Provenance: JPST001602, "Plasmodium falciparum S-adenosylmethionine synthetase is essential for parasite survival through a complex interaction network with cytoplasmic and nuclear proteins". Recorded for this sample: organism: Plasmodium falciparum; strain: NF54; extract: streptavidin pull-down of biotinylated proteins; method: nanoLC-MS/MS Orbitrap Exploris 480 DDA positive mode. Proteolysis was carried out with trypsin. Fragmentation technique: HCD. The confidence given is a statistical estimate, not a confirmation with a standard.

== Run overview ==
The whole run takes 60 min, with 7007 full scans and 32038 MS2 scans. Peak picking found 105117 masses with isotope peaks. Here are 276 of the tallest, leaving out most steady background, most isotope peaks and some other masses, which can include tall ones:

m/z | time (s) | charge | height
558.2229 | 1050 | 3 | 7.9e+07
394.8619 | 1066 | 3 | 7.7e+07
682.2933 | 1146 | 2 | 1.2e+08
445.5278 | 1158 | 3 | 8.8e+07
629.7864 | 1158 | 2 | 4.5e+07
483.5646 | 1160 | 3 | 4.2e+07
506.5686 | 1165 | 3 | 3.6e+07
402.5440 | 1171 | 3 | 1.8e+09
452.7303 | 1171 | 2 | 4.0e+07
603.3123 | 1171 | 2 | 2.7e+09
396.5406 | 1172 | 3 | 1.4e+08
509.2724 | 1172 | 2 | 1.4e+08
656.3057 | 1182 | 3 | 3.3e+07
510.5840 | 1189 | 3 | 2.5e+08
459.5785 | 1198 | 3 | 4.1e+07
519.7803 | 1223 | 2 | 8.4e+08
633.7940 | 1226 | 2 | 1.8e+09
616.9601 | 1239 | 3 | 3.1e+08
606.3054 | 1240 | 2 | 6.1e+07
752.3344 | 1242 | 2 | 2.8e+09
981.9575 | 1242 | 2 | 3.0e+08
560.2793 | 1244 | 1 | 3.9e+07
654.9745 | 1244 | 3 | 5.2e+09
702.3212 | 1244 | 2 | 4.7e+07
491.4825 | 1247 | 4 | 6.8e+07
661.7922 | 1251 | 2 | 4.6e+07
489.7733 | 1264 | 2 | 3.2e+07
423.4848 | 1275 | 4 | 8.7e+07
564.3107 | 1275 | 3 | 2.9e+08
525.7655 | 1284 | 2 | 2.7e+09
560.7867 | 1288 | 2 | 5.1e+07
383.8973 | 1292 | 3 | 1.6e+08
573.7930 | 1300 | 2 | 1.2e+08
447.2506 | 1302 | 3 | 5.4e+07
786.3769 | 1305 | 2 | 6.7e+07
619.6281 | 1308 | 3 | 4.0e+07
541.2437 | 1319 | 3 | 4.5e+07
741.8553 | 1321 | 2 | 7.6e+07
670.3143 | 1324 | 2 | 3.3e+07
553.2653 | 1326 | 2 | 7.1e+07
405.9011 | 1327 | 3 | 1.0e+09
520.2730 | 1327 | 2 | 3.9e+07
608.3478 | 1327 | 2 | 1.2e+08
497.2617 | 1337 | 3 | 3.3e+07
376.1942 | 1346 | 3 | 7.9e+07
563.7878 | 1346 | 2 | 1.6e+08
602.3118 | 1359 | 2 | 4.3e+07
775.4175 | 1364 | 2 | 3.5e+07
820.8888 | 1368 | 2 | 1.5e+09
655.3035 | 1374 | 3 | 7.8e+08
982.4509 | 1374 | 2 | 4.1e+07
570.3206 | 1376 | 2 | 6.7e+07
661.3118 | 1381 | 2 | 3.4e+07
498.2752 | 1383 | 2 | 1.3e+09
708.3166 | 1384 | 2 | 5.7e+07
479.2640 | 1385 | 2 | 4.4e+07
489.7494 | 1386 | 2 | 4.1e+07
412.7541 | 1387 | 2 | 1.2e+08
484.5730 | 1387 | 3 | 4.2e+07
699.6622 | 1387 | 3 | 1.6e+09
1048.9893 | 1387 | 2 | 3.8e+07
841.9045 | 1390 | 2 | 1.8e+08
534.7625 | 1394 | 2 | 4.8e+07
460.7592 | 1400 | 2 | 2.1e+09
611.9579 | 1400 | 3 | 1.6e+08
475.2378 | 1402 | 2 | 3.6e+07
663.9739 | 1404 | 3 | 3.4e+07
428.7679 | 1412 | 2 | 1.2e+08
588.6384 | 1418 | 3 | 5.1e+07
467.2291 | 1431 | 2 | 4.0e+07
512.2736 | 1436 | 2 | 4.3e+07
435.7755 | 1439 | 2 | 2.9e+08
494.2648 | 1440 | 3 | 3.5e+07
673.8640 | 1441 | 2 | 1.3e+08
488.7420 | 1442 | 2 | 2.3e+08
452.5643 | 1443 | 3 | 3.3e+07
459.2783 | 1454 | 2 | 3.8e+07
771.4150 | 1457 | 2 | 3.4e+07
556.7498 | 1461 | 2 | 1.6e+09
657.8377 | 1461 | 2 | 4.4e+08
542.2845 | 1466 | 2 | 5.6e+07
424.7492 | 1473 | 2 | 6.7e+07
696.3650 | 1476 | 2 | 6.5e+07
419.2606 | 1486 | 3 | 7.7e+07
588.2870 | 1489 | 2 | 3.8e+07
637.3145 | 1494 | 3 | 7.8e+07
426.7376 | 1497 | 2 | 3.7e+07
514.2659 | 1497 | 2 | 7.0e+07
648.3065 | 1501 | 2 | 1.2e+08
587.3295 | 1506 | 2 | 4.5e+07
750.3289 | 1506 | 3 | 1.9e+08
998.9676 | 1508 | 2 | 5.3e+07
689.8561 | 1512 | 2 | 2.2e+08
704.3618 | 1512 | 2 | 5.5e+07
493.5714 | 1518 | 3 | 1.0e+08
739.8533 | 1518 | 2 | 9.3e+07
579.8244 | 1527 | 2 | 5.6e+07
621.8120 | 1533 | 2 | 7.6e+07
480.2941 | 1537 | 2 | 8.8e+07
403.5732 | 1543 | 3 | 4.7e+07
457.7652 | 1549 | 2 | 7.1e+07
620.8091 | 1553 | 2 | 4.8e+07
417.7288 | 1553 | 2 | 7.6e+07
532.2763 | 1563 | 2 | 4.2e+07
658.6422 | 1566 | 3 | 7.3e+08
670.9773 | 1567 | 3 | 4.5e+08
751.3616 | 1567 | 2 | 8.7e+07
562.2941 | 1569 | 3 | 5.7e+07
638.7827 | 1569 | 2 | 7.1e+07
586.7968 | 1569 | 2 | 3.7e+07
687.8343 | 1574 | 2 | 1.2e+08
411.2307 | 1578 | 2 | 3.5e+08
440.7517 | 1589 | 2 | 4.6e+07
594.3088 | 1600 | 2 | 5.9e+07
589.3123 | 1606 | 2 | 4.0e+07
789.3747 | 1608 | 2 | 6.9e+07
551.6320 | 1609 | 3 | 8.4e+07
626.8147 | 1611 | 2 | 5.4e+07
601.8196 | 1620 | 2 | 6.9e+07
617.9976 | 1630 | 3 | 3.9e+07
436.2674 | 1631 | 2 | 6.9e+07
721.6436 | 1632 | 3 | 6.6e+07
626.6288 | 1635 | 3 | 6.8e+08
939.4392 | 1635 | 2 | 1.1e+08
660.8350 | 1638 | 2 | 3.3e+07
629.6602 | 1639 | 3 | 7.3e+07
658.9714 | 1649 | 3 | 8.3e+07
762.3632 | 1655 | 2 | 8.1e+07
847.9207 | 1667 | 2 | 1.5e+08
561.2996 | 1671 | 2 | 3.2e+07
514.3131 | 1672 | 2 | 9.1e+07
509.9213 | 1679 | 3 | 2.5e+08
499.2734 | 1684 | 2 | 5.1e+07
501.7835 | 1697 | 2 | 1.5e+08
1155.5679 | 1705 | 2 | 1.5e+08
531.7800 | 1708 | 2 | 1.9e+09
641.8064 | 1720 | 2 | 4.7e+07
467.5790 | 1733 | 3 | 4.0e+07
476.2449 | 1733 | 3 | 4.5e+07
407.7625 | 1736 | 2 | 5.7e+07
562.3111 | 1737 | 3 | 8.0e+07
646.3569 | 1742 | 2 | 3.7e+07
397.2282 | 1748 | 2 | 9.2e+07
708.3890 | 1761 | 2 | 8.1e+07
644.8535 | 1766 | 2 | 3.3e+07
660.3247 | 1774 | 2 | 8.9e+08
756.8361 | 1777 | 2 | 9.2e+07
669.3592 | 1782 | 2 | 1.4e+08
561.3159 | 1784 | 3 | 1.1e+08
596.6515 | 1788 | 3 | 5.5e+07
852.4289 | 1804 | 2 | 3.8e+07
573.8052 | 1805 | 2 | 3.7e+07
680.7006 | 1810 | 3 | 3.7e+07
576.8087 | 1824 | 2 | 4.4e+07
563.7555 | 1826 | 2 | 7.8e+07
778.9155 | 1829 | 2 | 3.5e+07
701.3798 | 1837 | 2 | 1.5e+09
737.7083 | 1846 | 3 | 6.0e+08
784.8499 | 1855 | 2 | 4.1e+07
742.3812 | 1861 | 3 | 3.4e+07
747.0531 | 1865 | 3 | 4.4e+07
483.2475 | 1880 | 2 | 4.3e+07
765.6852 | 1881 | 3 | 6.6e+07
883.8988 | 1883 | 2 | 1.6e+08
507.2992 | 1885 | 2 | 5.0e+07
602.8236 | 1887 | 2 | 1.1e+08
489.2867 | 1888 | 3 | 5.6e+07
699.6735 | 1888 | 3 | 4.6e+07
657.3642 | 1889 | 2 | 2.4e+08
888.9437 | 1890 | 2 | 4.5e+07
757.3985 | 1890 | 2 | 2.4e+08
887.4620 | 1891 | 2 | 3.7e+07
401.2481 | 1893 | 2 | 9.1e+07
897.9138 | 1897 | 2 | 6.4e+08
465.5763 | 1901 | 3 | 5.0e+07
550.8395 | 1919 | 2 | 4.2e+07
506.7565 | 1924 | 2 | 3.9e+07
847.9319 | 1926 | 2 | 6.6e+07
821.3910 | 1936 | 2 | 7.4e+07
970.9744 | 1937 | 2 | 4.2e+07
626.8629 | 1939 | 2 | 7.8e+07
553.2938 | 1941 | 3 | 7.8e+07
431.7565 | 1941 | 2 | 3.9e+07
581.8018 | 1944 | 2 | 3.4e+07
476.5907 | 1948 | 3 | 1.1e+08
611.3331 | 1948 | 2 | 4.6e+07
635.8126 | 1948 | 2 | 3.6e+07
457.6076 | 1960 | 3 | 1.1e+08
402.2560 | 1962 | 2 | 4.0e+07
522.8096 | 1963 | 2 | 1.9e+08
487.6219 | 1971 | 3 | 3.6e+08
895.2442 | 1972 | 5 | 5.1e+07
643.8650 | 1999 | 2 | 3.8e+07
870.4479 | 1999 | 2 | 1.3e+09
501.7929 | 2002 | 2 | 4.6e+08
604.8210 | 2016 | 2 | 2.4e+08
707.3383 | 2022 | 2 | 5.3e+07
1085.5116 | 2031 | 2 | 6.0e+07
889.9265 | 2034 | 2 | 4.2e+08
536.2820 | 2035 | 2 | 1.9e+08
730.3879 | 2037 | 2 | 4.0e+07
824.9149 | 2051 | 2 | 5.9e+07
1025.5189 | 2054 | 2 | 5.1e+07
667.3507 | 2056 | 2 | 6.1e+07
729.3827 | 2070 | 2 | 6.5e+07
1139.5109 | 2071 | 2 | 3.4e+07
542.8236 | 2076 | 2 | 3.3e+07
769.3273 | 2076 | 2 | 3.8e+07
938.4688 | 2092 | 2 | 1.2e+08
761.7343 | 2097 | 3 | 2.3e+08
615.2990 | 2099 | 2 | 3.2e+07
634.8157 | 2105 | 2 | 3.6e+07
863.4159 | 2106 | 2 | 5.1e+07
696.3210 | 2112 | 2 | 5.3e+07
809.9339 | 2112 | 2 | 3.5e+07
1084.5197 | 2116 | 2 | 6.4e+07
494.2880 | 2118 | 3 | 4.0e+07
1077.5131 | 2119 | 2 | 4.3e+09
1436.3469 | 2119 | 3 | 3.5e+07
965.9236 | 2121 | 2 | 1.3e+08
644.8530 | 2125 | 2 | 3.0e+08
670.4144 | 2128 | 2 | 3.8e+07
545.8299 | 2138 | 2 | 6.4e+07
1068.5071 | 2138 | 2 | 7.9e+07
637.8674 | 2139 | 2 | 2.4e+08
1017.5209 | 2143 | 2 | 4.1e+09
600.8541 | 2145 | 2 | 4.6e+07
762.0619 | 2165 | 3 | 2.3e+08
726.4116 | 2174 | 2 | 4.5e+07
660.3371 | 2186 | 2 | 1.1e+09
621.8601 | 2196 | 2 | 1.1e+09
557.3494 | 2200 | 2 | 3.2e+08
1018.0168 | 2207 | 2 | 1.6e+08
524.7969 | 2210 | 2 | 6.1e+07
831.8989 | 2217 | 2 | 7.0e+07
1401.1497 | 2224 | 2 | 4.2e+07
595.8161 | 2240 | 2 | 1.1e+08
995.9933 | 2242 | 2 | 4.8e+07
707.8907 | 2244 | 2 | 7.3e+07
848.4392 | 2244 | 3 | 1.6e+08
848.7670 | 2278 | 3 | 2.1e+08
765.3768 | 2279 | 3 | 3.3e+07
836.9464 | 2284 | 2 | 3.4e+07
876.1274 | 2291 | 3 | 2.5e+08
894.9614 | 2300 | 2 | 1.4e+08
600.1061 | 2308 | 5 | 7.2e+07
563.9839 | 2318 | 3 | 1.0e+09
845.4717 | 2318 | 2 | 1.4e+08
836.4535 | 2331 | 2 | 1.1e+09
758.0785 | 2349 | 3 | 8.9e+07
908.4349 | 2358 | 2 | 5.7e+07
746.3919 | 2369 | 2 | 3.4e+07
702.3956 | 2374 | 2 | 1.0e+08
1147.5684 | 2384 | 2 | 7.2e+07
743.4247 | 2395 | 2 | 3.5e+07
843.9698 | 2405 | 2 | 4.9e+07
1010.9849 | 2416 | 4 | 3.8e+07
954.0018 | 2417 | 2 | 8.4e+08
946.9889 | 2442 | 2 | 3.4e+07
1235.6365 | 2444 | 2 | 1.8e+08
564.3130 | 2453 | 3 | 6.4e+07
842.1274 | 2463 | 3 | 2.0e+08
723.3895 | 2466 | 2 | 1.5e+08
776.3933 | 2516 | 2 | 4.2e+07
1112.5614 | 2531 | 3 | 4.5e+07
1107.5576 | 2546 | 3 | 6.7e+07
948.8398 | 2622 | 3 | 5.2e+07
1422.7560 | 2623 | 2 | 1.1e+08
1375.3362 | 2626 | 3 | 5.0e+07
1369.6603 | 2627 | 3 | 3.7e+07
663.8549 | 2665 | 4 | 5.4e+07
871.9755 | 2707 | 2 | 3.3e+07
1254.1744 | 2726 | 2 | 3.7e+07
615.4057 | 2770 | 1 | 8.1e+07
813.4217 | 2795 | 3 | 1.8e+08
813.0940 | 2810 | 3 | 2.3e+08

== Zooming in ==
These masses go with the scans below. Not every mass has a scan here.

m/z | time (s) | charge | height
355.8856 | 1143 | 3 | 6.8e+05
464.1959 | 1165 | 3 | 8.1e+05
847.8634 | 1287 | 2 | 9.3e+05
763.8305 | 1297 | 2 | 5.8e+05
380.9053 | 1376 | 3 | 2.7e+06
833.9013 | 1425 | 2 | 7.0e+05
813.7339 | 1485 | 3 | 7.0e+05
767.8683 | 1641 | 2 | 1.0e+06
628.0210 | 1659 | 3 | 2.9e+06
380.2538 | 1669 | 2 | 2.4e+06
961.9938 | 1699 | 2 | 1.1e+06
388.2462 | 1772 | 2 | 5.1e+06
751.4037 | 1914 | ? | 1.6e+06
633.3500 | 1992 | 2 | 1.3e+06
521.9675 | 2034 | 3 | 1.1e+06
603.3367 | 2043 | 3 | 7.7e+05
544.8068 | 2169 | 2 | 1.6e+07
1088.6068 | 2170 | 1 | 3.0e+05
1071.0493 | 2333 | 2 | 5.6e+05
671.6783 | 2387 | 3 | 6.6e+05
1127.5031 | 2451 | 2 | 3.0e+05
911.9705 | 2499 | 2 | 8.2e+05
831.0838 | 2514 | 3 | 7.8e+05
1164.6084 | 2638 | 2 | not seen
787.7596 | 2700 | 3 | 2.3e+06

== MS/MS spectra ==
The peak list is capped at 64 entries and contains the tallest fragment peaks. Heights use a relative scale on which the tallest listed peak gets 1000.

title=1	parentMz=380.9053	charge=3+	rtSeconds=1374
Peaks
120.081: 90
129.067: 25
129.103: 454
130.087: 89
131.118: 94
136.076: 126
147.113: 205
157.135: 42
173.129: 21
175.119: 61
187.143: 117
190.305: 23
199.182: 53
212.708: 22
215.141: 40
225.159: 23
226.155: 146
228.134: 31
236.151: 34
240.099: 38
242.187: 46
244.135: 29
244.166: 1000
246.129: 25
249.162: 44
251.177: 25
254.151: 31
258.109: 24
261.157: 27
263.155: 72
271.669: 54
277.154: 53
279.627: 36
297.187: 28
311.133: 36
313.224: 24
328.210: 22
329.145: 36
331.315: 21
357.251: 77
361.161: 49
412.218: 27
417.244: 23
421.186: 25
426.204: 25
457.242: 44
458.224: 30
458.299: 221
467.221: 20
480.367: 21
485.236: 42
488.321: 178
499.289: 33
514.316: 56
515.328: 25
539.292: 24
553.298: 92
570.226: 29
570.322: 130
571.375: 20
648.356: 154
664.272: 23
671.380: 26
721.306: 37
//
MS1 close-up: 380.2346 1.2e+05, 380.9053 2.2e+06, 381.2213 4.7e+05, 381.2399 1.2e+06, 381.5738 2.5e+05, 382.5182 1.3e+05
Sequence: LKEQAITLPK (prob. 99%)
Labelled peaks: 147.113 y1 +K; 244.166 y2 +P; 357.251 y3 +L; 458.299 y4 +T; 514.316 y9++; 242.187 b2 +LK; 499.289 b4 +EQ; 570.322 b5 +A; 129.103 y1-H2O; 130.087 y1-NH3; 226.155 y2-H2O; 225.159 b2-NH3; 553.298 b5-NH3; 277.154 b5-NH3++; 187.143 int(IT-CO); 215.141 int(IT); 240.099 int(EQ-H2O); 258.109 int(EQ); 311.133 int(EQA-H2O); 329.145 int(EQA); 457.242 int(KEQA)

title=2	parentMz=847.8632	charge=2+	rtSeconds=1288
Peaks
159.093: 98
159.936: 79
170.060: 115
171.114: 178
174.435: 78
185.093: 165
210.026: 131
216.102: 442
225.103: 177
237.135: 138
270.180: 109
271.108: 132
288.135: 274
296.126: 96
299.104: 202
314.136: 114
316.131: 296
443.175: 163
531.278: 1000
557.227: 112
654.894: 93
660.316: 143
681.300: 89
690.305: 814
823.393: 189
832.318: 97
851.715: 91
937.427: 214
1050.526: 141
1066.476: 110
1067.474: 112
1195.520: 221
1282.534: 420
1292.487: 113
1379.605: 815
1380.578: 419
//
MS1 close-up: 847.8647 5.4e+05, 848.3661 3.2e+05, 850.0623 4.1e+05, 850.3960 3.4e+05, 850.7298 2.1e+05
Sequence: WEPSEENYEPASEK (prob. 99%)
Labelled peaks: 531.278 y5; 660.316 y6 +E; 823.393 y7 +Y; 937.427 y8 +N; 1066.476 y9 +E; 1195.520 y10 +E; 1282.534 y11 +S; 1379.605 y12 +P; 690.305 y12++; 316.131 b2 +WE; 681.300 y12-H2O++; 288.135 a2; 185.093 int(PS); 296.126 int(EPS-H2O); 314.136 int(EPS); 557.227 int(PSEEN); 159.093 Imm-W; 1067.474 y9 M+1

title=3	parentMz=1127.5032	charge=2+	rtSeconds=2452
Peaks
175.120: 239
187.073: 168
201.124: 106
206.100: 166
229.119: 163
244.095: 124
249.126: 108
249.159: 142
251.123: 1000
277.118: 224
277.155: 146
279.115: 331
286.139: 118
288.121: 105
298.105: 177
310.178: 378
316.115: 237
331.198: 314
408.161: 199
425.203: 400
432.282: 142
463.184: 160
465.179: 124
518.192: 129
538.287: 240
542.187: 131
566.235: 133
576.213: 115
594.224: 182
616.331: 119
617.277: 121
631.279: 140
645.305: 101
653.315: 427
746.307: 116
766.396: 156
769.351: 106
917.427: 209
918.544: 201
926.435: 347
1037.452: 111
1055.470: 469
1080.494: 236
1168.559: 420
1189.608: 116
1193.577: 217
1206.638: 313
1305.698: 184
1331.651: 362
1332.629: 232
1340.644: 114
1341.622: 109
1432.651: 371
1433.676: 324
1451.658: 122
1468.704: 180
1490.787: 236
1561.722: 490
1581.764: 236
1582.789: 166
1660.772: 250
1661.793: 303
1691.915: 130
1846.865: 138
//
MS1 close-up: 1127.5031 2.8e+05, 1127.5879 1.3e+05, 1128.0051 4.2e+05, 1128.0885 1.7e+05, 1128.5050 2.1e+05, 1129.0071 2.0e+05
Sequence: MFEGEVETYIEC(cam)LDIDYK (prob. 99%)
Labelled peaks: 310.178 y2 +YK; 425.203 y3 +D; 538.287 y4 +I; 653.315 y5 +D; 766.396 y6 +L; 926.435 y7 +C(cam); 1055.470 y8 +E; 1168.559 y9 +I; 1432.651 y11 +TY; 1561.722 y12 +E; 1660.772 y13 +V; 1846.865 y15 +GE; 279.115 b2 +MF; 408.161 b3 +E; 465.179 b4 +G; 594.224 b5 +E; 1037.452 y8-H2O; 576.213 b5-H2O; 251.123 a2; 187.073 int(EG); 201.124 int(EV-CO); 229.119 int(EV); 249.126 int(FE-CO); 249.159 int(YI-CO); 277.118 int(FE); 277.155 int(YI); 286.139 int(GEV); 298.105 int(EGE-H2O); 316.115 int(EGE); 463.184 int(FEGE); 518.192 int(EC(cam)LD)
Apparently also in the isolation window: NEDNSIIQFLYGEDGIDPSK/2 at m/z 1127.53, with 244.095 b2; 331.198 y3; 616.331 y6; 917.427 y9; 1193.577 y11; 1340.644 y12; 1468.704 y13

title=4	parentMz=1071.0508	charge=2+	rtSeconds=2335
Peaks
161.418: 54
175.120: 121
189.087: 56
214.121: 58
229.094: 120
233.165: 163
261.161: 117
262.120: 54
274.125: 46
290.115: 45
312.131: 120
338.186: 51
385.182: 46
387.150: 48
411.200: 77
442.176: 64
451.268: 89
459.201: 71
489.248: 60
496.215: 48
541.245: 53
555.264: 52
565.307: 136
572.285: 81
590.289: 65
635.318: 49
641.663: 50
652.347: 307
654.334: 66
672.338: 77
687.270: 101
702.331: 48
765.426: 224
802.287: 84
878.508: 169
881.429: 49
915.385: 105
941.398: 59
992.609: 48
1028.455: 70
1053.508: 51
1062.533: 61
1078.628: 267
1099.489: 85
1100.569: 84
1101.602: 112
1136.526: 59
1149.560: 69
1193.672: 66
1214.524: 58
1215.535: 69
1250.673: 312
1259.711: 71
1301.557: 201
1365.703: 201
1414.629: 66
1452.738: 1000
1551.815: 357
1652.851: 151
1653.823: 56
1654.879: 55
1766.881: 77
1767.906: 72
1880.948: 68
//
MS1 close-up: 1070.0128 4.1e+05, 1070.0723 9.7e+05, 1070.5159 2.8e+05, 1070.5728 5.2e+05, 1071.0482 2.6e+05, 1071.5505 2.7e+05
Sequence: IFNNTVSDGDSLLLSNLYR (prob. 99%)
Labelled peaks: 175.120 y1 +R; 338.186 y2 +Y; 451.268 y3 +L; 565.307 y4 +N; 652.347 y5 +S; 765.426 y6 +L; 878.508 y7 +L; 1078.628 y9 +SL; 1193.672 y10 +D; 1250.673 y11 +G; 1365.703 y12 +D; 1452.738 y13 +S; 1551.815 y14 +V; 1652.851 y15 +T; 1766.881 y16 +N; 1880.948 y17 +N; 261.161 b2 +IF; 489.248 b4 +NN; 590.289 b5 +T; 635.318 y5-NH3; 572.285 b5-H2O; 672.338 b6-NH3; 233.165 a2; 1062.533 precursor-NH3++; 229.094 int(NN); 262.120 int(FN)

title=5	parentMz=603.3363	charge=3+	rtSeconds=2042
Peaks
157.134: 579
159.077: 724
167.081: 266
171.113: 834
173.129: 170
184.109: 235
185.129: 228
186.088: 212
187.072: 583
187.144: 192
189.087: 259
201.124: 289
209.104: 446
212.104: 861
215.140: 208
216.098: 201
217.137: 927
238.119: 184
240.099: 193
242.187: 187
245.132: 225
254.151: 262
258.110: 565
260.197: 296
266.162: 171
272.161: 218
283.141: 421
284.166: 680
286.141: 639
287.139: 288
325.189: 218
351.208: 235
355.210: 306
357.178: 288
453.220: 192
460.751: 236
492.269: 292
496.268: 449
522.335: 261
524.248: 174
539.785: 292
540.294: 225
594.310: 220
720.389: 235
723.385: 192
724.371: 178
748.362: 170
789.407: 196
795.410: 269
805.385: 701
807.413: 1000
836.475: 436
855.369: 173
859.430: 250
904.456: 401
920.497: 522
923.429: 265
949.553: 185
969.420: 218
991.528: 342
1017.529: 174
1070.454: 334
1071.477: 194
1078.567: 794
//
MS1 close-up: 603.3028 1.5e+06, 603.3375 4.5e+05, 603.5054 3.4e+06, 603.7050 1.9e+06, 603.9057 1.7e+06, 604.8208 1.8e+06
Sequence: MIIKEEDLNSLYVLK (prob. 90%)
Labelled peaks: 260.197 y2 +LK; 522.335 y4 +YV; 836.475 y7 +NSL; 949.553 y8 +L; 245.132 b2 +MI; 859.430 b7; 242.187 y2-H2O; 217.137 a2

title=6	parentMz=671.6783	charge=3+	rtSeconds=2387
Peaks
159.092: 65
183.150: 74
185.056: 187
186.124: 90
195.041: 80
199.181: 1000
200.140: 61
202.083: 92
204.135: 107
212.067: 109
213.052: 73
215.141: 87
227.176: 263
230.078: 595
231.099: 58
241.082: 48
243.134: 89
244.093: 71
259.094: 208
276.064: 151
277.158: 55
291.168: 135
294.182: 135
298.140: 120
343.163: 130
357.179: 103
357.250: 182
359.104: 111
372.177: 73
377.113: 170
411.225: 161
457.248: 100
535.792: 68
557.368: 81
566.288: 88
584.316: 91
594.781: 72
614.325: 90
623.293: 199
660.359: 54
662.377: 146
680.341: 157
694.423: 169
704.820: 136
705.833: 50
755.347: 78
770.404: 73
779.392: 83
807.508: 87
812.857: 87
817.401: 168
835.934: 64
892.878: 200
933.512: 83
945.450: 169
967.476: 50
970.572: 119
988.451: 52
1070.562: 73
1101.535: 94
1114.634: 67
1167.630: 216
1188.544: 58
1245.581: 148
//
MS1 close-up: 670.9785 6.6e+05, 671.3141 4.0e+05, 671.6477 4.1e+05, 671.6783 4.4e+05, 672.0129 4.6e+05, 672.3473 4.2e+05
Sequence: DNLIENFPHSYIIYFK (prob. 99%)
Labelled peaks: 294.182 y2 +FK; 457.248 y3 +Y; 933.512 y7; 1070.562 y8 +H; 535.792 y8++; 1167.630 y9 +P; 584.316 y9++; 779.392 y12++ +ENF; 835.934 y13++ +I; 230.078 b2 +DN; 343.163 b3 +L; 277.158 y2-NH3; 212.067 b2-H2O; 213.052 b2-NH3; 202.083 a2; 357.179 int(IEN)
Apparently also in the isolation window: IIC(cam)DTYGGWGAHGGGAFSGK/3 at m/z 670.98, with 204.135 y2; 227.176 b2; 291.168 y3; 680.341 y8; 817.401 y9; 1245.581 y14

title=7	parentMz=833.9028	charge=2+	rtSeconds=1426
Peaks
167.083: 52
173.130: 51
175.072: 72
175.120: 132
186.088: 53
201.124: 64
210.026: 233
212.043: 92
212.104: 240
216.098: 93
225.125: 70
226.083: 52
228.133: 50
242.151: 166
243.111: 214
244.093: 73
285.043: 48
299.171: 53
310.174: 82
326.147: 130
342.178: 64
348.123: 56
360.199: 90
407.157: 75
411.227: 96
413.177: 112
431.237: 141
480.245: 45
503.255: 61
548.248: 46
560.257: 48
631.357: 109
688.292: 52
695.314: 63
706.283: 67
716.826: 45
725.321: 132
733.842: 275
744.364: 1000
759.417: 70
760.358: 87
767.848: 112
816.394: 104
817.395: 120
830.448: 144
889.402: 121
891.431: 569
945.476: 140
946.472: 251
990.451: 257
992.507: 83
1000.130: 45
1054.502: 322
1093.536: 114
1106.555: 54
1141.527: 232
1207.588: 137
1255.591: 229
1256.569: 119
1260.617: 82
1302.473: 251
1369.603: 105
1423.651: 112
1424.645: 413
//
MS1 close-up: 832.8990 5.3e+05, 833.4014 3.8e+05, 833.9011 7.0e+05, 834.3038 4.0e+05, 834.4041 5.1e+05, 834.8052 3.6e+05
Sequence: LSPNNSYFPNTQER (prob. 90%)
Labelled peaks: 175.120 y1 +R; 744.364 y6; 891.431 y7 +F; 1054.502 y8 +Y; 1141.527 y9 +S; 1255.591 y10 +N; 1369.603 y11 +N; 733.842 y12++ +P; 201.124 b2 +LS; 725.321 y12-NH3++; 173.130 a2; 326.147 int(PNN); 413.177 int(SPNN)

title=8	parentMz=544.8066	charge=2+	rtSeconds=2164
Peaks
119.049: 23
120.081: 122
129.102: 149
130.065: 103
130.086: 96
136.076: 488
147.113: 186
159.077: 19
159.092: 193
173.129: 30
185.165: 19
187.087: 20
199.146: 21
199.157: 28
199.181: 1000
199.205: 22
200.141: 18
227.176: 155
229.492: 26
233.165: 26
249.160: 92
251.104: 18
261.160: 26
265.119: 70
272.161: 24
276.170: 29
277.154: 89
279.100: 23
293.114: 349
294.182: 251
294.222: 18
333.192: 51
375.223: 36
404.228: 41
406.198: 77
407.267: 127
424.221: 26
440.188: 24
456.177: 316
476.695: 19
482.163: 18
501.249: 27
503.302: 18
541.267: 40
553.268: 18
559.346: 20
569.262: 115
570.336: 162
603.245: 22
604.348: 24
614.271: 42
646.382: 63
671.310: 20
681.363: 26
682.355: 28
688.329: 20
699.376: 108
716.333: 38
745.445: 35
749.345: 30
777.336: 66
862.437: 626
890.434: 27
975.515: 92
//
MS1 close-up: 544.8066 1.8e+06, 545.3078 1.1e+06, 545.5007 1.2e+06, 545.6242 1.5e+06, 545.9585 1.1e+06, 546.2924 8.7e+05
Sequence: LIYEYLFK (prob. 99%)
Labelled peaks: 147.113 y1 +K; 294.182 y2 +F; 407.267 y3 +L; 570.336 y4 +Y; 699.376 y5 +E; 862.437 y6 +Y; 975.515 y7 +I; 227.176 b2 +LI; 682.355 b5 +YEY; 129.102 y1-H2O; 130.086 y1-NH3; 276.170 y2-H2O; 277.154 y2-NH3; 681.363 y5-H2O; 199.181 a2; 233.165 int(LF-CO); 261.160 int(LF); 265.119 int(YE-CO); 293.114 int(YE); 406.198 int(IYE); 424.221 int(YLF); 456.177 int(YEY); 553.268 int(EYLF); 569.262 int(IYEY); 120.081 Imm-F; 136.076 Imm-Y

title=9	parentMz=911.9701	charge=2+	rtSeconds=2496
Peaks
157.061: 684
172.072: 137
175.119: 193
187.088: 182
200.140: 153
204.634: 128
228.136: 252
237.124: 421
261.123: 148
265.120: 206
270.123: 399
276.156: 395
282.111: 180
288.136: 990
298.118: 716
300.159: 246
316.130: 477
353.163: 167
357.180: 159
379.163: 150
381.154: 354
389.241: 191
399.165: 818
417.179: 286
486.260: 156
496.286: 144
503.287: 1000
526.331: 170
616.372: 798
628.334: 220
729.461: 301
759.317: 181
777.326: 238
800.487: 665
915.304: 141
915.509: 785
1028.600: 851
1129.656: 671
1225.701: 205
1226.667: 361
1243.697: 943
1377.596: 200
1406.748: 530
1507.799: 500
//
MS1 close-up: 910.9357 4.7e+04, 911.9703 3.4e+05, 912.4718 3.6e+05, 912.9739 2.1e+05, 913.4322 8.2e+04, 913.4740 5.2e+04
Sequence: EWTYNTLDALINIEK (prob. 99%)
Labelled peaks: 276.156 y2 +EK; 389.241 y3 +I; 503.287 y4 +N; 616.372 y5 +I; 729.461 y6 +L; 800.487 y7 +A; 915.509 y8 +D; 1028.600 y9 +L; 1129.656 y10 +T; 1243.697 y11 +N; 1406.748 y12 +Y; 1507.799 y13 +T; 316.130 b2 +EW; 417.179 b3 +T; 486.260 y4-NH3; 1225.701 y11-H2O; 1226.667 y11-NH3; 298.118 b2-H2O; 399.165 b3-H2O; 777.326 b6-H2O; 288.136 a2; 200.140 int(IN-CO); 228.136 int(IN); 237.124 int(TY-CO); 265.120 int(TY); 300.159 int(LDA); 357.180 int(NIE); 379.163 int(TYN)

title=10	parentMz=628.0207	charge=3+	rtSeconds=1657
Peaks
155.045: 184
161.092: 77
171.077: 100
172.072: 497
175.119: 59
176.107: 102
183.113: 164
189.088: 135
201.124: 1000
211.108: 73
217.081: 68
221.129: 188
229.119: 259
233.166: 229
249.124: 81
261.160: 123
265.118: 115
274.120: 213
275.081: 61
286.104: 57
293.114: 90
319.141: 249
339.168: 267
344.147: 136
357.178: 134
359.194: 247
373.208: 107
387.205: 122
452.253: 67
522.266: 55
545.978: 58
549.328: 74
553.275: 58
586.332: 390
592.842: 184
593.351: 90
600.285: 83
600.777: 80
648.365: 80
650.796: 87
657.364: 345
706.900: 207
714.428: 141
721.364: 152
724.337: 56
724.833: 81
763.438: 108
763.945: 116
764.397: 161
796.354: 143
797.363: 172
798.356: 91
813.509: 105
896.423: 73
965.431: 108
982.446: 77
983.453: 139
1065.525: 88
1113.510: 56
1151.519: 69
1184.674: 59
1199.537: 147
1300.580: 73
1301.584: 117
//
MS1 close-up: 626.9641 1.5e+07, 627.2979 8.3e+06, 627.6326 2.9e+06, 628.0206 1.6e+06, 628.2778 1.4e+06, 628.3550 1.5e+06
Sequence: not identified
Part of the spectrum fits: GNFLFTSESVNEGHPDK/3 at m/z 626.63, with 172.072 b2; 319.141 b3; 359.194 y3; 553.275 y5; 796.354 y7; 983.453 b9

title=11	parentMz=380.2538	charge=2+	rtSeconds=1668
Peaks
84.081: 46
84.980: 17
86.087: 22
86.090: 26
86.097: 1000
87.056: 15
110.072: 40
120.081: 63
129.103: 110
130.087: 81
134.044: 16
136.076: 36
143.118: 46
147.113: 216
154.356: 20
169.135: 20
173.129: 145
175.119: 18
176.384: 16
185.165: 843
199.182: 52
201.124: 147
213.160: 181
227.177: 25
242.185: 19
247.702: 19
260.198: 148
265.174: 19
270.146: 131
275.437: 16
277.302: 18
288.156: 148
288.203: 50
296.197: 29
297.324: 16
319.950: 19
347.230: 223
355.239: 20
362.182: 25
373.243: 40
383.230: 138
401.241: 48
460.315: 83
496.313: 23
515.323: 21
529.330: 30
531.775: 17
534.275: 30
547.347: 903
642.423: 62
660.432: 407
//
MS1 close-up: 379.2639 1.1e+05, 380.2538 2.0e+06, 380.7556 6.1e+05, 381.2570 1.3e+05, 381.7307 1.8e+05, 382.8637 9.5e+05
Sequence: VLSLSIK (prob. 99%)
Labelled peaks: 147.113 y1 +K; 260.198 y2 +I; 347.230 y3 +S; 460.315 y4 +L; 547.347 y5 +S; 660.432 y6 +L; 213.160 b2 +VL; 129.103 y1-H2O; 130.087 y1-NH3; 242.185 y2-H2O; 265.174 y5-H2O++; 642.423 y6-H2O; 185.165 a2; 173.129 int(LS-CO); 201.124 int(LS); 270.146 int(SLS-H2O); 288.156 int(SLS); 401.241 int(LSLS); 84.081 Imm-K-NH3; 86.097 Imm-L/I

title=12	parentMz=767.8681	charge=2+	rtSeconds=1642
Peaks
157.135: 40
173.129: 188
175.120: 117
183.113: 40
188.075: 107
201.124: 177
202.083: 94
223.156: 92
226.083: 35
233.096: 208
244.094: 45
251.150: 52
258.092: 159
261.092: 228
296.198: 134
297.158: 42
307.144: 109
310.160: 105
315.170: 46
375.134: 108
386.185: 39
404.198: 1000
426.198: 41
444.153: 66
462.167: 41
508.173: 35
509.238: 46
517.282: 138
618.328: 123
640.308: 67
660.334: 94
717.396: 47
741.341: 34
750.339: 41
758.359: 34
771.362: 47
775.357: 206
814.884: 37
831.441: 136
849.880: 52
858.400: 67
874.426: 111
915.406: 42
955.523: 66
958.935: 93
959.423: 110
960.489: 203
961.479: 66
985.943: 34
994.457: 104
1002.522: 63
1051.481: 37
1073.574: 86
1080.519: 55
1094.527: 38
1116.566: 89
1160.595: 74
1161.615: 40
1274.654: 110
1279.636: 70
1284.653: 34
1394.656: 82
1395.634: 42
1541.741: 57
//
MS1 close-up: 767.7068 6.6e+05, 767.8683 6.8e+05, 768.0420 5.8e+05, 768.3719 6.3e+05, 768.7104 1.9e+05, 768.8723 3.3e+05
Sequence: MENSLENVTLPC(cam)K (prob. 99%)
Labelled peaks: 307.144 y2 +C(cam)K; 404.198 y3 +P; 517.282 y4 +L; 618.328 y5 +T; 717.396 y6 +V; 831.441 y7 +N; 960.489 y8 +E; 1073.574 y9 +L; 1160.595 y10 +S; 1274.654 y11 +N; 261.092 b2 +ME; 375.134 b3 +N; 462.167 b4 +S; 386.185 y3-H2O; 444.153 b4-H2O; 233.096 a2; 173.129 int(SL-CO); 183.113 int(SL-H2O); 201.124 int(SL); 202.083 int(NS); 226.083 int(EN-H2O); 244.094 int(EN); 258.092 int(PC(cam)); 297.158 int(NSL-H2O); 315.170 int(NSL)

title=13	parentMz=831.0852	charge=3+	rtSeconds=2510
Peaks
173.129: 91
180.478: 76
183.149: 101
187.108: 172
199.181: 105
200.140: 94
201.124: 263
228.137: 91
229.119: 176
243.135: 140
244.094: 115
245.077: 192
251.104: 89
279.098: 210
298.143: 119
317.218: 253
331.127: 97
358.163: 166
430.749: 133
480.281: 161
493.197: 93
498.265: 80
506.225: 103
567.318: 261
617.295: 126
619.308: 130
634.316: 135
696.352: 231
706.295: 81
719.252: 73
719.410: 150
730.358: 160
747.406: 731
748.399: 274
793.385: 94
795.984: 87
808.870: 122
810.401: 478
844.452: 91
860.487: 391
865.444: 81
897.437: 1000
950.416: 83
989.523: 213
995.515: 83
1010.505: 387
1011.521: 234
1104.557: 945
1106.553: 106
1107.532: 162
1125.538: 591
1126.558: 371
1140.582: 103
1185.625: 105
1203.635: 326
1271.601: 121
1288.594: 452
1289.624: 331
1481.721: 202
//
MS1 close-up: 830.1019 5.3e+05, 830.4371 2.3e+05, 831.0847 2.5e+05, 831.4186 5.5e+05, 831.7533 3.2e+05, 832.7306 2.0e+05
Sequence: KIYDNILEDVYDLSNESYGIK (prob. 99%)
Labelled peaks: 317.218 y3 +GIK; 480.281 y4 +Y; 567.318 y5 +S; 696.352 y6 +E; 810.401 y7 +N; 897.437 y8 +S; 1010.505 y9 +L; 1125.538 y10 +D; 1288.594 y11 +Y; 634.316 b5; 747.406 b6 +I; 860.487 b7 +L; 430.749 b7++; 989.523 b8 +E; 1104.557 b9 +D; 1203.635 b10 +V; 1481.721 b12 +YD; 793.385 y7-NH3; 1107.532 y10-H2O; 1271.601 y11-NH3; 617.295 b5-NH3; 1185.625 b10-H2O; 719.410 a6; 173.129 int(LS-CO); 201.124 int(LS); 229.119 int(DL); 243.135 int(LE); 244.094 int(NE); 245.077 int(ED); 251.104 int(SY); 279.098 int(YD); 331.127 int(SNE); 358.163 int(LED); 506.225 int(IYDN)

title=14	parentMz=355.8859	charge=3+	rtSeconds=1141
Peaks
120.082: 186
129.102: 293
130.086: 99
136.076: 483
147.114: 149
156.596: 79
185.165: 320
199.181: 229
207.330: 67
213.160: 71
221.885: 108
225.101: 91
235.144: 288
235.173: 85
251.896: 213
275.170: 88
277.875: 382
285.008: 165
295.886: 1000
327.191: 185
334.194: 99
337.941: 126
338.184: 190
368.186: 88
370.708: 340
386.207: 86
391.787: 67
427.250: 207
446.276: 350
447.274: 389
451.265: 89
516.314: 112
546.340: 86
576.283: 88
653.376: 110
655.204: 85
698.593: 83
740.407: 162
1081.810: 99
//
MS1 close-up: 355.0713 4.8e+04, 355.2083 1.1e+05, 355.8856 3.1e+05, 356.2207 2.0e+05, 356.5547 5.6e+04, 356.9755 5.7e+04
Sequence: VLLSHIQQK (prob. 99%)
Labelled peaks: 147.114 y1 +K; 275.170 y2 +Q; 516.314 y4 +IQ; 653.376 y5 +H; 327.191 y5++; 740.407 y6 +S; 370.708 y6++; 427.250 y7++ +L; 213.160 b2 +VL; 129.102 y1-H2O; 130.086 y1-NH3; 386.207 y3-NH3; 451.265 b8-H2O++; 185.165 a2; 338.184 int(LSH)

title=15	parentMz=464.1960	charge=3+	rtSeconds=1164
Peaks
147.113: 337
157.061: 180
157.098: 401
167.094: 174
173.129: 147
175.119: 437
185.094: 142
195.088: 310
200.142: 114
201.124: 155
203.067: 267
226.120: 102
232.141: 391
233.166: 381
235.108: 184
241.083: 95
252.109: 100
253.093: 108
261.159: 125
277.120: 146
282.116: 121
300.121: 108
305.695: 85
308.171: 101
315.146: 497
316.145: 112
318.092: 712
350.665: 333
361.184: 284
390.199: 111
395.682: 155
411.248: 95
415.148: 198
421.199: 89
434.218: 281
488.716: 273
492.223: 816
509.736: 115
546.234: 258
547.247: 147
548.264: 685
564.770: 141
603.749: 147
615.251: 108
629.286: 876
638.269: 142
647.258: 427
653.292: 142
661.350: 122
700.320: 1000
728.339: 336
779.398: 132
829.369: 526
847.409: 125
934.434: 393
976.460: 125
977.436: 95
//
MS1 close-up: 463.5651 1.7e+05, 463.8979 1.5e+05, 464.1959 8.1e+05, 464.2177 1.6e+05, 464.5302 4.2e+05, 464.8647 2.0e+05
Sequence: PSDDFEAHMEGR (prob. 99%)
Labelled peaks: 175.119 y1 +R; 232.141 y2 +G; 361.184 y3 +E; 492.223 y4 +M; 629.286 y5 +H; 315.146 y5++; 700.320 y6 +A; 350.665 y6++; 829.369 y7 +E; 488.716 y8++ +F; 546.234 y9++ +D; 603.749 y10++ +D; 647.258 y11++ +S; 185.094 b2 +PS; 300.121 b3 +D; 415.148 b4 +D; 638.269 y11-H2O++; 157.098 a2; 203.067 int(SD); 277.120 int(FE); 318.092 int(SDD)

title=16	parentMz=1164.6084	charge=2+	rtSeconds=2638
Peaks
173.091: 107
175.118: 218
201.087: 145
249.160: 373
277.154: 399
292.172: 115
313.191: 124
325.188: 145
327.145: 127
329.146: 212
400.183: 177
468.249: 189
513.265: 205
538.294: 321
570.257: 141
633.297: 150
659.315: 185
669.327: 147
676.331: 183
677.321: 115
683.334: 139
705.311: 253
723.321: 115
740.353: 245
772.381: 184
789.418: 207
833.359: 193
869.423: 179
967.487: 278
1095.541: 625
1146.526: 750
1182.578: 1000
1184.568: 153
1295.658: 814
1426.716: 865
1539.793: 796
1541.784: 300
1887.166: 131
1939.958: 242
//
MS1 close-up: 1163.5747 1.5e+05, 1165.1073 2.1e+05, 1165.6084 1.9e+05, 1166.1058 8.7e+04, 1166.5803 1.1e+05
Sequence: IYIGDNILMLSGANLSDSYLR (prob. 99%)
Labelled peaks: 175.118 y1 +R; 538.294 y4 +SYL; 740.353 y6 +SD; 967.487 y8 +NL; 1095.541 y10 +GA; 1182.578 y11 +S; 1295.658 y12 +L; 1426.716 y13 +M; 1539.793 y14 +L; 277.154 b2 +IY; 676.331 b6; 789.418 b7 +I; 723.321 y6-NH3; 659.315 b6-NH3; 772.381 b7-NH3; 249.160 a2; 400.183 int(IGDN)

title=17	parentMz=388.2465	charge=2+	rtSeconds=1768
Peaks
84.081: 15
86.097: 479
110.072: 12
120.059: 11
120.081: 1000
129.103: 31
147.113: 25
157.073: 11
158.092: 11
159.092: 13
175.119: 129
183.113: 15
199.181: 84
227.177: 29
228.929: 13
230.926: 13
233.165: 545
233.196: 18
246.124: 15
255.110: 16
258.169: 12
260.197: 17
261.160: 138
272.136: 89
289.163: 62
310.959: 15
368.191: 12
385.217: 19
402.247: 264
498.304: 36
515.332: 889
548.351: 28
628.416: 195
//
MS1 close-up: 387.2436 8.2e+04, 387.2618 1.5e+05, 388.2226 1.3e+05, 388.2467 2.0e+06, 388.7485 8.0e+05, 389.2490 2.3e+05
Sequence: IFILGGR (prob. 60%)
Labelled peaks: 175.119 y1 +R; 289.163 y3 +GG; 402.247 y4 +L; 515.332 y5 +I; 258.169 y5++; 261.160 b2 +IF; 158.092 y1-NH3; 272.136 y3-NH3; 385.217 y4-NH3; 498.304 y5-NH3; 233.165 a2; 199.181 int(IL-CO); 227.177 int(IL); 86.097 Imm-L/I; 120.081 Imm-F

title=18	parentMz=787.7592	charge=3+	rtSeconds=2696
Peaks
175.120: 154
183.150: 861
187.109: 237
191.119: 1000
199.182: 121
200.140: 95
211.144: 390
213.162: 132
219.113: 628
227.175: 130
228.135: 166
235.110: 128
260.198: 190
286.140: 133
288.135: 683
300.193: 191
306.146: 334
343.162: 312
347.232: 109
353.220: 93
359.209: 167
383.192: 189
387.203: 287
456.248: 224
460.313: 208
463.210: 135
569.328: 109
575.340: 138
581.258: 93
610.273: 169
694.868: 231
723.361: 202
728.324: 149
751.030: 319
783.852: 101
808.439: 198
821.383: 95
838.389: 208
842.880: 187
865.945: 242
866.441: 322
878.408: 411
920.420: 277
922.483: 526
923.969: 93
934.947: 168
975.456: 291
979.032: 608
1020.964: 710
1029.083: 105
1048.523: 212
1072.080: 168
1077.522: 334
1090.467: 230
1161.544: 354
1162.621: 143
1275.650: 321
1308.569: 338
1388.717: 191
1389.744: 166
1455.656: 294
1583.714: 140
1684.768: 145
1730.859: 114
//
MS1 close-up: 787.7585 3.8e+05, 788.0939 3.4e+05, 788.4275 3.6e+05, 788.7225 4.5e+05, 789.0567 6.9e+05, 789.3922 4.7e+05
Sequence: AFSVIIDNLLNLKDDDDLSIK (prob. 99%)
Labelled peaks: 260.198 y2 +IK; 347.232 y3 +S; 460.313 y4 +L; 575.340 y5 +D; 920.420 y8 +DDD; 1048.523 y9 +K; 1275.650 y11 +NL; 1388.717 y12 +L; 694.868 y12++; 808.439 y14++ +NL; 1730.859 y15 +D; 865.945 y15++; 922.483 y16++ +I; 979.032 y17++ +I; 1072.080 y19++ +SV; 219.113 b2 +AF; 306.146 b3 +S; 288.135 b3-H2O; 387.203 b4-H2O; 191.119 a2; 187.109 int(SV); 199.182 int(II-CO); 200.140 int(NL-CO); 213.162 int(VI); 227.175 int(II); 228.135 int(NL); 235.110 int(FS); 300.193 int(SVI); 343.162 int(IDN); 456.248 int(IIDN); 866.441 y15++ M+1

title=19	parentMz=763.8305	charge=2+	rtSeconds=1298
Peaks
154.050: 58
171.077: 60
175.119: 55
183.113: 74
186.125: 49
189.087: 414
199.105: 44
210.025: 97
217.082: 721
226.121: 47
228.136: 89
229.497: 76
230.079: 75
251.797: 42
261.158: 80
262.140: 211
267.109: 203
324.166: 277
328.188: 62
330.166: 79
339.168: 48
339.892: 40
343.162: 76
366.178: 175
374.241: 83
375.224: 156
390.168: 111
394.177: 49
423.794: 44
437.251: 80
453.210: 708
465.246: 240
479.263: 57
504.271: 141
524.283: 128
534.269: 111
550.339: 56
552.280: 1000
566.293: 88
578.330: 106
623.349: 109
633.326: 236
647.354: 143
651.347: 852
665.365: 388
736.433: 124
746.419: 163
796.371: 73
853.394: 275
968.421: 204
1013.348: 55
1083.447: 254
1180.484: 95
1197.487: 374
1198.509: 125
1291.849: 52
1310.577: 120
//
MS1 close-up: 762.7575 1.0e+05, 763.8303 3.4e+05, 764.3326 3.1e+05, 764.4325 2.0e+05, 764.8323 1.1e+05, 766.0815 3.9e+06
Sequence: SELNDDGYEEIDK (prob. 99%)
Labelled peaks: 262.140 y2 +DK; 375.224 y3 +I; 504.271 y4 +E; 796.371 y6 +YE; 853.394 y7 +G; 968.421 y8 +D; 1083.447 y9 +D; 1197.487 y10 +N; 1310.577 y11 +L; 217.082 b2 +SE; 330.166 b3 +L; 189.087 a2; 343.162 int(LND)

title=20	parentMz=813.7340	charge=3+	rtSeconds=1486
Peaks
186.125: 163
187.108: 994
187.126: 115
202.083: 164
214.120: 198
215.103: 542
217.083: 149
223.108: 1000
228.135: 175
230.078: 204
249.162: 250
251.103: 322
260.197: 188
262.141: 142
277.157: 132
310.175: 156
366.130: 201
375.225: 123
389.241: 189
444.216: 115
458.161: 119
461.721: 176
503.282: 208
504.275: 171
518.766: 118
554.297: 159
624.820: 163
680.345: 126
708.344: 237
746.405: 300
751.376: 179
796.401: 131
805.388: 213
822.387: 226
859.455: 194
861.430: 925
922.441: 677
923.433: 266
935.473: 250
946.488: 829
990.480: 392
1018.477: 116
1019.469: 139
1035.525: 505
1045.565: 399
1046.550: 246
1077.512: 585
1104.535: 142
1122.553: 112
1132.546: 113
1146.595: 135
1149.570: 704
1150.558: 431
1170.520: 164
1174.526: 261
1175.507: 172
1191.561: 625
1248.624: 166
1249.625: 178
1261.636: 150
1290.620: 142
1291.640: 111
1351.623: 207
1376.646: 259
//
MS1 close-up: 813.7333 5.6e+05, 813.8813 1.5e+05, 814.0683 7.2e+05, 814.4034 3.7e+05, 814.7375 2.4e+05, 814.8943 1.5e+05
Sequence: DVITNHAGNINVNSEN(deam)GSNVEIK (prob. 98%)
Labelled peaks: 260.197 y2 +IK; 389.241 y3 +E; 746.405 y7; 861.430 y8 +N(deam); 990.480 y9 +E; 1077.512 y10 +S; 1191.561 y11 +N; 1290.620 y12 +V; 215.103 b2 +DV; 680.345 b6; 751.376 b7 +A; 922.441 b9 +GN; 461.721 b9++; 1035.525 b10 +I; 1149.570 b11 +N; 1248.624 b12 +V; 624.820 b12++; 1174.526 y11-NH3; 1104.535 y21-NH3++; 310.175 b3-H2O; 1132.546 b11-NH3; 187.108 a2; 186.125 int(NV-CO); 202.083 int(NS); 214.120 int(NV); 217.083 int(SE); 228.135 int(NI); 1249.625 b12 M+1

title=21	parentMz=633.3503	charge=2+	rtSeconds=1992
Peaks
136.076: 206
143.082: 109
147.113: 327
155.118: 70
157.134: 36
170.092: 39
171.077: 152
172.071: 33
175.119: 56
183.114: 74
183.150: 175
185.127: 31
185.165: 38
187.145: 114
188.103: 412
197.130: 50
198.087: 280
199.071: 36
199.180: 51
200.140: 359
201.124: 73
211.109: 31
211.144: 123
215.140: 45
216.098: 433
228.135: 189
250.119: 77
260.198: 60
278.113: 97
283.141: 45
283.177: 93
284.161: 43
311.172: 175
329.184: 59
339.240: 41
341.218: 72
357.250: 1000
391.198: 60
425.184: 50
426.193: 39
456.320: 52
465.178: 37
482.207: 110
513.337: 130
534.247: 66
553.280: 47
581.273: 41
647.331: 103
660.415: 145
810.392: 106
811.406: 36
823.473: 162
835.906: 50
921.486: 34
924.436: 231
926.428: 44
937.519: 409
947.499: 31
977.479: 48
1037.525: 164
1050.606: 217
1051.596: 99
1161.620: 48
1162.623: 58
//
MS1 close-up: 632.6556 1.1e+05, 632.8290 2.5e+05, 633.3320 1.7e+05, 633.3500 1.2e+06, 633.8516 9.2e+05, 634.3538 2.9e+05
Sequence: NTINYFGVPIK (prob. 99%)
Labelled peaks: 147.113 y1 +K; 260.198 y2 +I; 357.250 y3 +P; 456.320 y4 +V; 513.337 y5 +G; 660.415 y6 +F; 823.473 y7 +Y; 937.519 y8 +N; 1050.606 y9 +I; 216.098 b2 +NT; 329.184 b3 +I; 339.240 y3-H2O; 198.087 b2-H2O; 199.071 b2-NH3; 311.172 b3-H2O; 188.103 a2; 183.150 int(PI-CO); 187.145 int(TI-CO); 197.130 int(VP); 200.140 int(IN-CO); 211.144 int(PI); 215.140 int(TI); 228.135 int(IN); 250.119 int(NY-CO); 278.113 int(NY); 391.198 int(INY); 425.184 int(NYF); 482.207 int(NYFG); 136.076 Imm-Y

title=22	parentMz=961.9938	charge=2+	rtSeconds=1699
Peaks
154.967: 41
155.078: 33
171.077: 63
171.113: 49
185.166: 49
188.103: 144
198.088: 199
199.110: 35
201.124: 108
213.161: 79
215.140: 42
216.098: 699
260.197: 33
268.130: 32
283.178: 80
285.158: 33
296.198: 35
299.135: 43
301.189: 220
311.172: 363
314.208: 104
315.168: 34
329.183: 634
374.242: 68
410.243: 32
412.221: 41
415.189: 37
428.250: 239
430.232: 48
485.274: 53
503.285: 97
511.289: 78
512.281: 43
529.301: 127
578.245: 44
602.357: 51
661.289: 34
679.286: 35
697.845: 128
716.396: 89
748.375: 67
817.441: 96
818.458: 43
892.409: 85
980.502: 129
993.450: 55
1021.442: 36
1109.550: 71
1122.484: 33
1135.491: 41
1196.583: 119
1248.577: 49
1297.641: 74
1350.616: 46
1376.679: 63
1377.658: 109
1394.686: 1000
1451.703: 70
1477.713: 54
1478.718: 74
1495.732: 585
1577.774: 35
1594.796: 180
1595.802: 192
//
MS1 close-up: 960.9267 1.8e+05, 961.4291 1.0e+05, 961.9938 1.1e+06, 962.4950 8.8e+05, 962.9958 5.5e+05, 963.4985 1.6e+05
Sequence: NTLVTPTSEYTNVENIK (prob. 99%)
Labelled peaks: 260.197 y2 +IK; 374.242 y3 +N; 503.285 y4 +E; 602.357 y5 +V; 716.396 y6 +N; 817.441 y7 +T; 980.502 y8 +Y; 1109.550 y9 +E; 1196.583 y10 +S; 1297.641 y11 +T; 1394.686 y12 +P; 697.845 y12++; 1495.732 y13 +T; 748.375 y13++; 1594.796 y14 +V; 216.098 b2 +NT; 329.183 b3 +L; 428.250 b4 +V; 529.301 b5 +T; 485.274 y4-H2O; 1376.679 y12-H2O; 1377.658 y12-NH3; 1477.713 y13-H2O; 1478.718 y13-NH3; 1577.774 y14-NH3; 198.088 b2-H2O; 311.172 b3-H2O; 410.243 b4-H2O; 511.289 b5-H2O; 512.281 b5-NH3; 188.103 a2; 301.189 a3; 171.113 int(TP-CO); 185.166 int(LV-CO); 199.110 int(TP); 201.124 int(VT); 213.161 int(LV); 215.140 int(TL); 296.198 int(TLV-H2O); 314.208 int(TLV); 315.168 int(TNV); 578.245 int(PTSEY); 1595.802 y14 M+1

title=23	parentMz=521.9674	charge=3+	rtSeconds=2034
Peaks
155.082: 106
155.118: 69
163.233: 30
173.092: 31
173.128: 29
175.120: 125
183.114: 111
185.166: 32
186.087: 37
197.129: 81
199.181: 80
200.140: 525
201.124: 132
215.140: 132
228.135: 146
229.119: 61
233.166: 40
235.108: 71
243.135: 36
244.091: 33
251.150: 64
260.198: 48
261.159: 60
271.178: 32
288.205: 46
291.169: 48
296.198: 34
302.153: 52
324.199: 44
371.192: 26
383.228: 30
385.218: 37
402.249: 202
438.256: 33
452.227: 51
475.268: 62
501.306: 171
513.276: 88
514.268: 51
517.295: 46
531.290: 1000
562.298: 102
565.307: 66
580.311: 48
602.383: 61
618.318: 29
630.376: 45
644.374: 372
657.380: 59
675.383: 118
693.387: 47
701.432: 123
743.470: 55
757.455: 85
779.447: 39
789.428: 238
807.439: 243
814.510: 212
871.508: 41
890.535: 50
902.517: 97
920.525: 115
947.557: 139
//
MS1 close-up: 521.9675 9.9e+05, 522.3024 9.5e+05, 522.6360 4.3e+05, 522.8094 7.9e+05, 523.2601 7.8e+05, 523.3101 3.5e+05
Sequence: EIIHSLNLIENIR (prob. 99%)
Labelled peaks: 175.120 y1 +R; 288.205 y2 +I; 402.249 y3 +N; 531.290 y4 +E; 644.374 y5 +I; 757.455 y6 +L; 871.508 y7 +N; 243.135 b2 +EI; 580.311 b5 +IHS; 807.439 b7 +LN; 920.525 b8 +L; 271.178 y2-NH3; 385.218 y3-NH3; 513.276 y4-H2O; 514.268 y4-NH3; 475.268 b4-H2O; 562.298 b5-H2O; 675.383 b6-H2O; 789.428 b7-H2O; 902.517 b8-H2O; 215.140 a2; 779.447 a7; 173.128 int(SL-CO); 183.114 int(SL-H2O); 200.140 int(LN-CO); 201.124 int(SL); 228.135 int(LN); 251.150 int(IH); 452.227 int(HSLN)

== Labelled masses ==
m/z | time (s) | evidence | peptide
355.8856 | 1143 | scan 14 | VLLSHIQQK
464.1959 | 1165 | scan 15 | PSDDFEAHMEGR
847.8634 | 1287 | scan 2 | WEPSEENYEPASEK
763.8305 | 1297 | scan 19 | SELNDDGYEEIDK
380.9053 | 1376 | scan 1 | LKEQAITLPK
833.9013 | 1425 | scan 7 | LSPNNSYFPNTQER
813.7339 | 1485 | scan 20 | DVITNHAGNINVNSEN(deam)GSNVEIK
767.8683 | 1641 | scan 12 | MENSLENVTLPC(cam)K
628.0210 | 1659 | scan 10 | unlabelled
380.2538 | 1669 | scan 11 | VLSLSIK
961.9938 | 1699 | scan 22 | NTLVTPTSEYTNVENIK
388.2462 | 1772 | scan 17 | IFILGGR (uncertain)
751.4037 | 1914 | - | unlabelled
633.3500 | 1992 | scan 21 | NTINYFGVPIK
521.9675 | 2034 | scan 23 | EIIHSLNLIENIR
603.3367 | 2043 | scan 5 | MIIKEEDLNSLYVLK
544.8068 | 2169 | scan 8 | LIYEYLFK
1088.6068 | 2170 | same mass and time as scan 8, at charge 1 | LIYEYLFK
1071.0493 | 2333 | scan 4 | IFNNTVSDGDSLLLSNLYR
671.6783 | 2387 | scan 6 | DNLIENFPHSYIIYFK
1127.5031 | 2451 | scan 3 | MFEGEVETYIEC(cam)LDIDYK
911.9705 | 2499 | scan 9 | EWTYNTLDALINIEK
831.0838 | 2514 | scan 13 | KIYDNILEDVYDLSNESYGIK
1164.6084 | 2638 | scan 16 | IYIGDNILMLSGANLSDSYLR
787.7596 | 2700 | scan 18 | AFSVIIDNLLNLKDDDDLSIK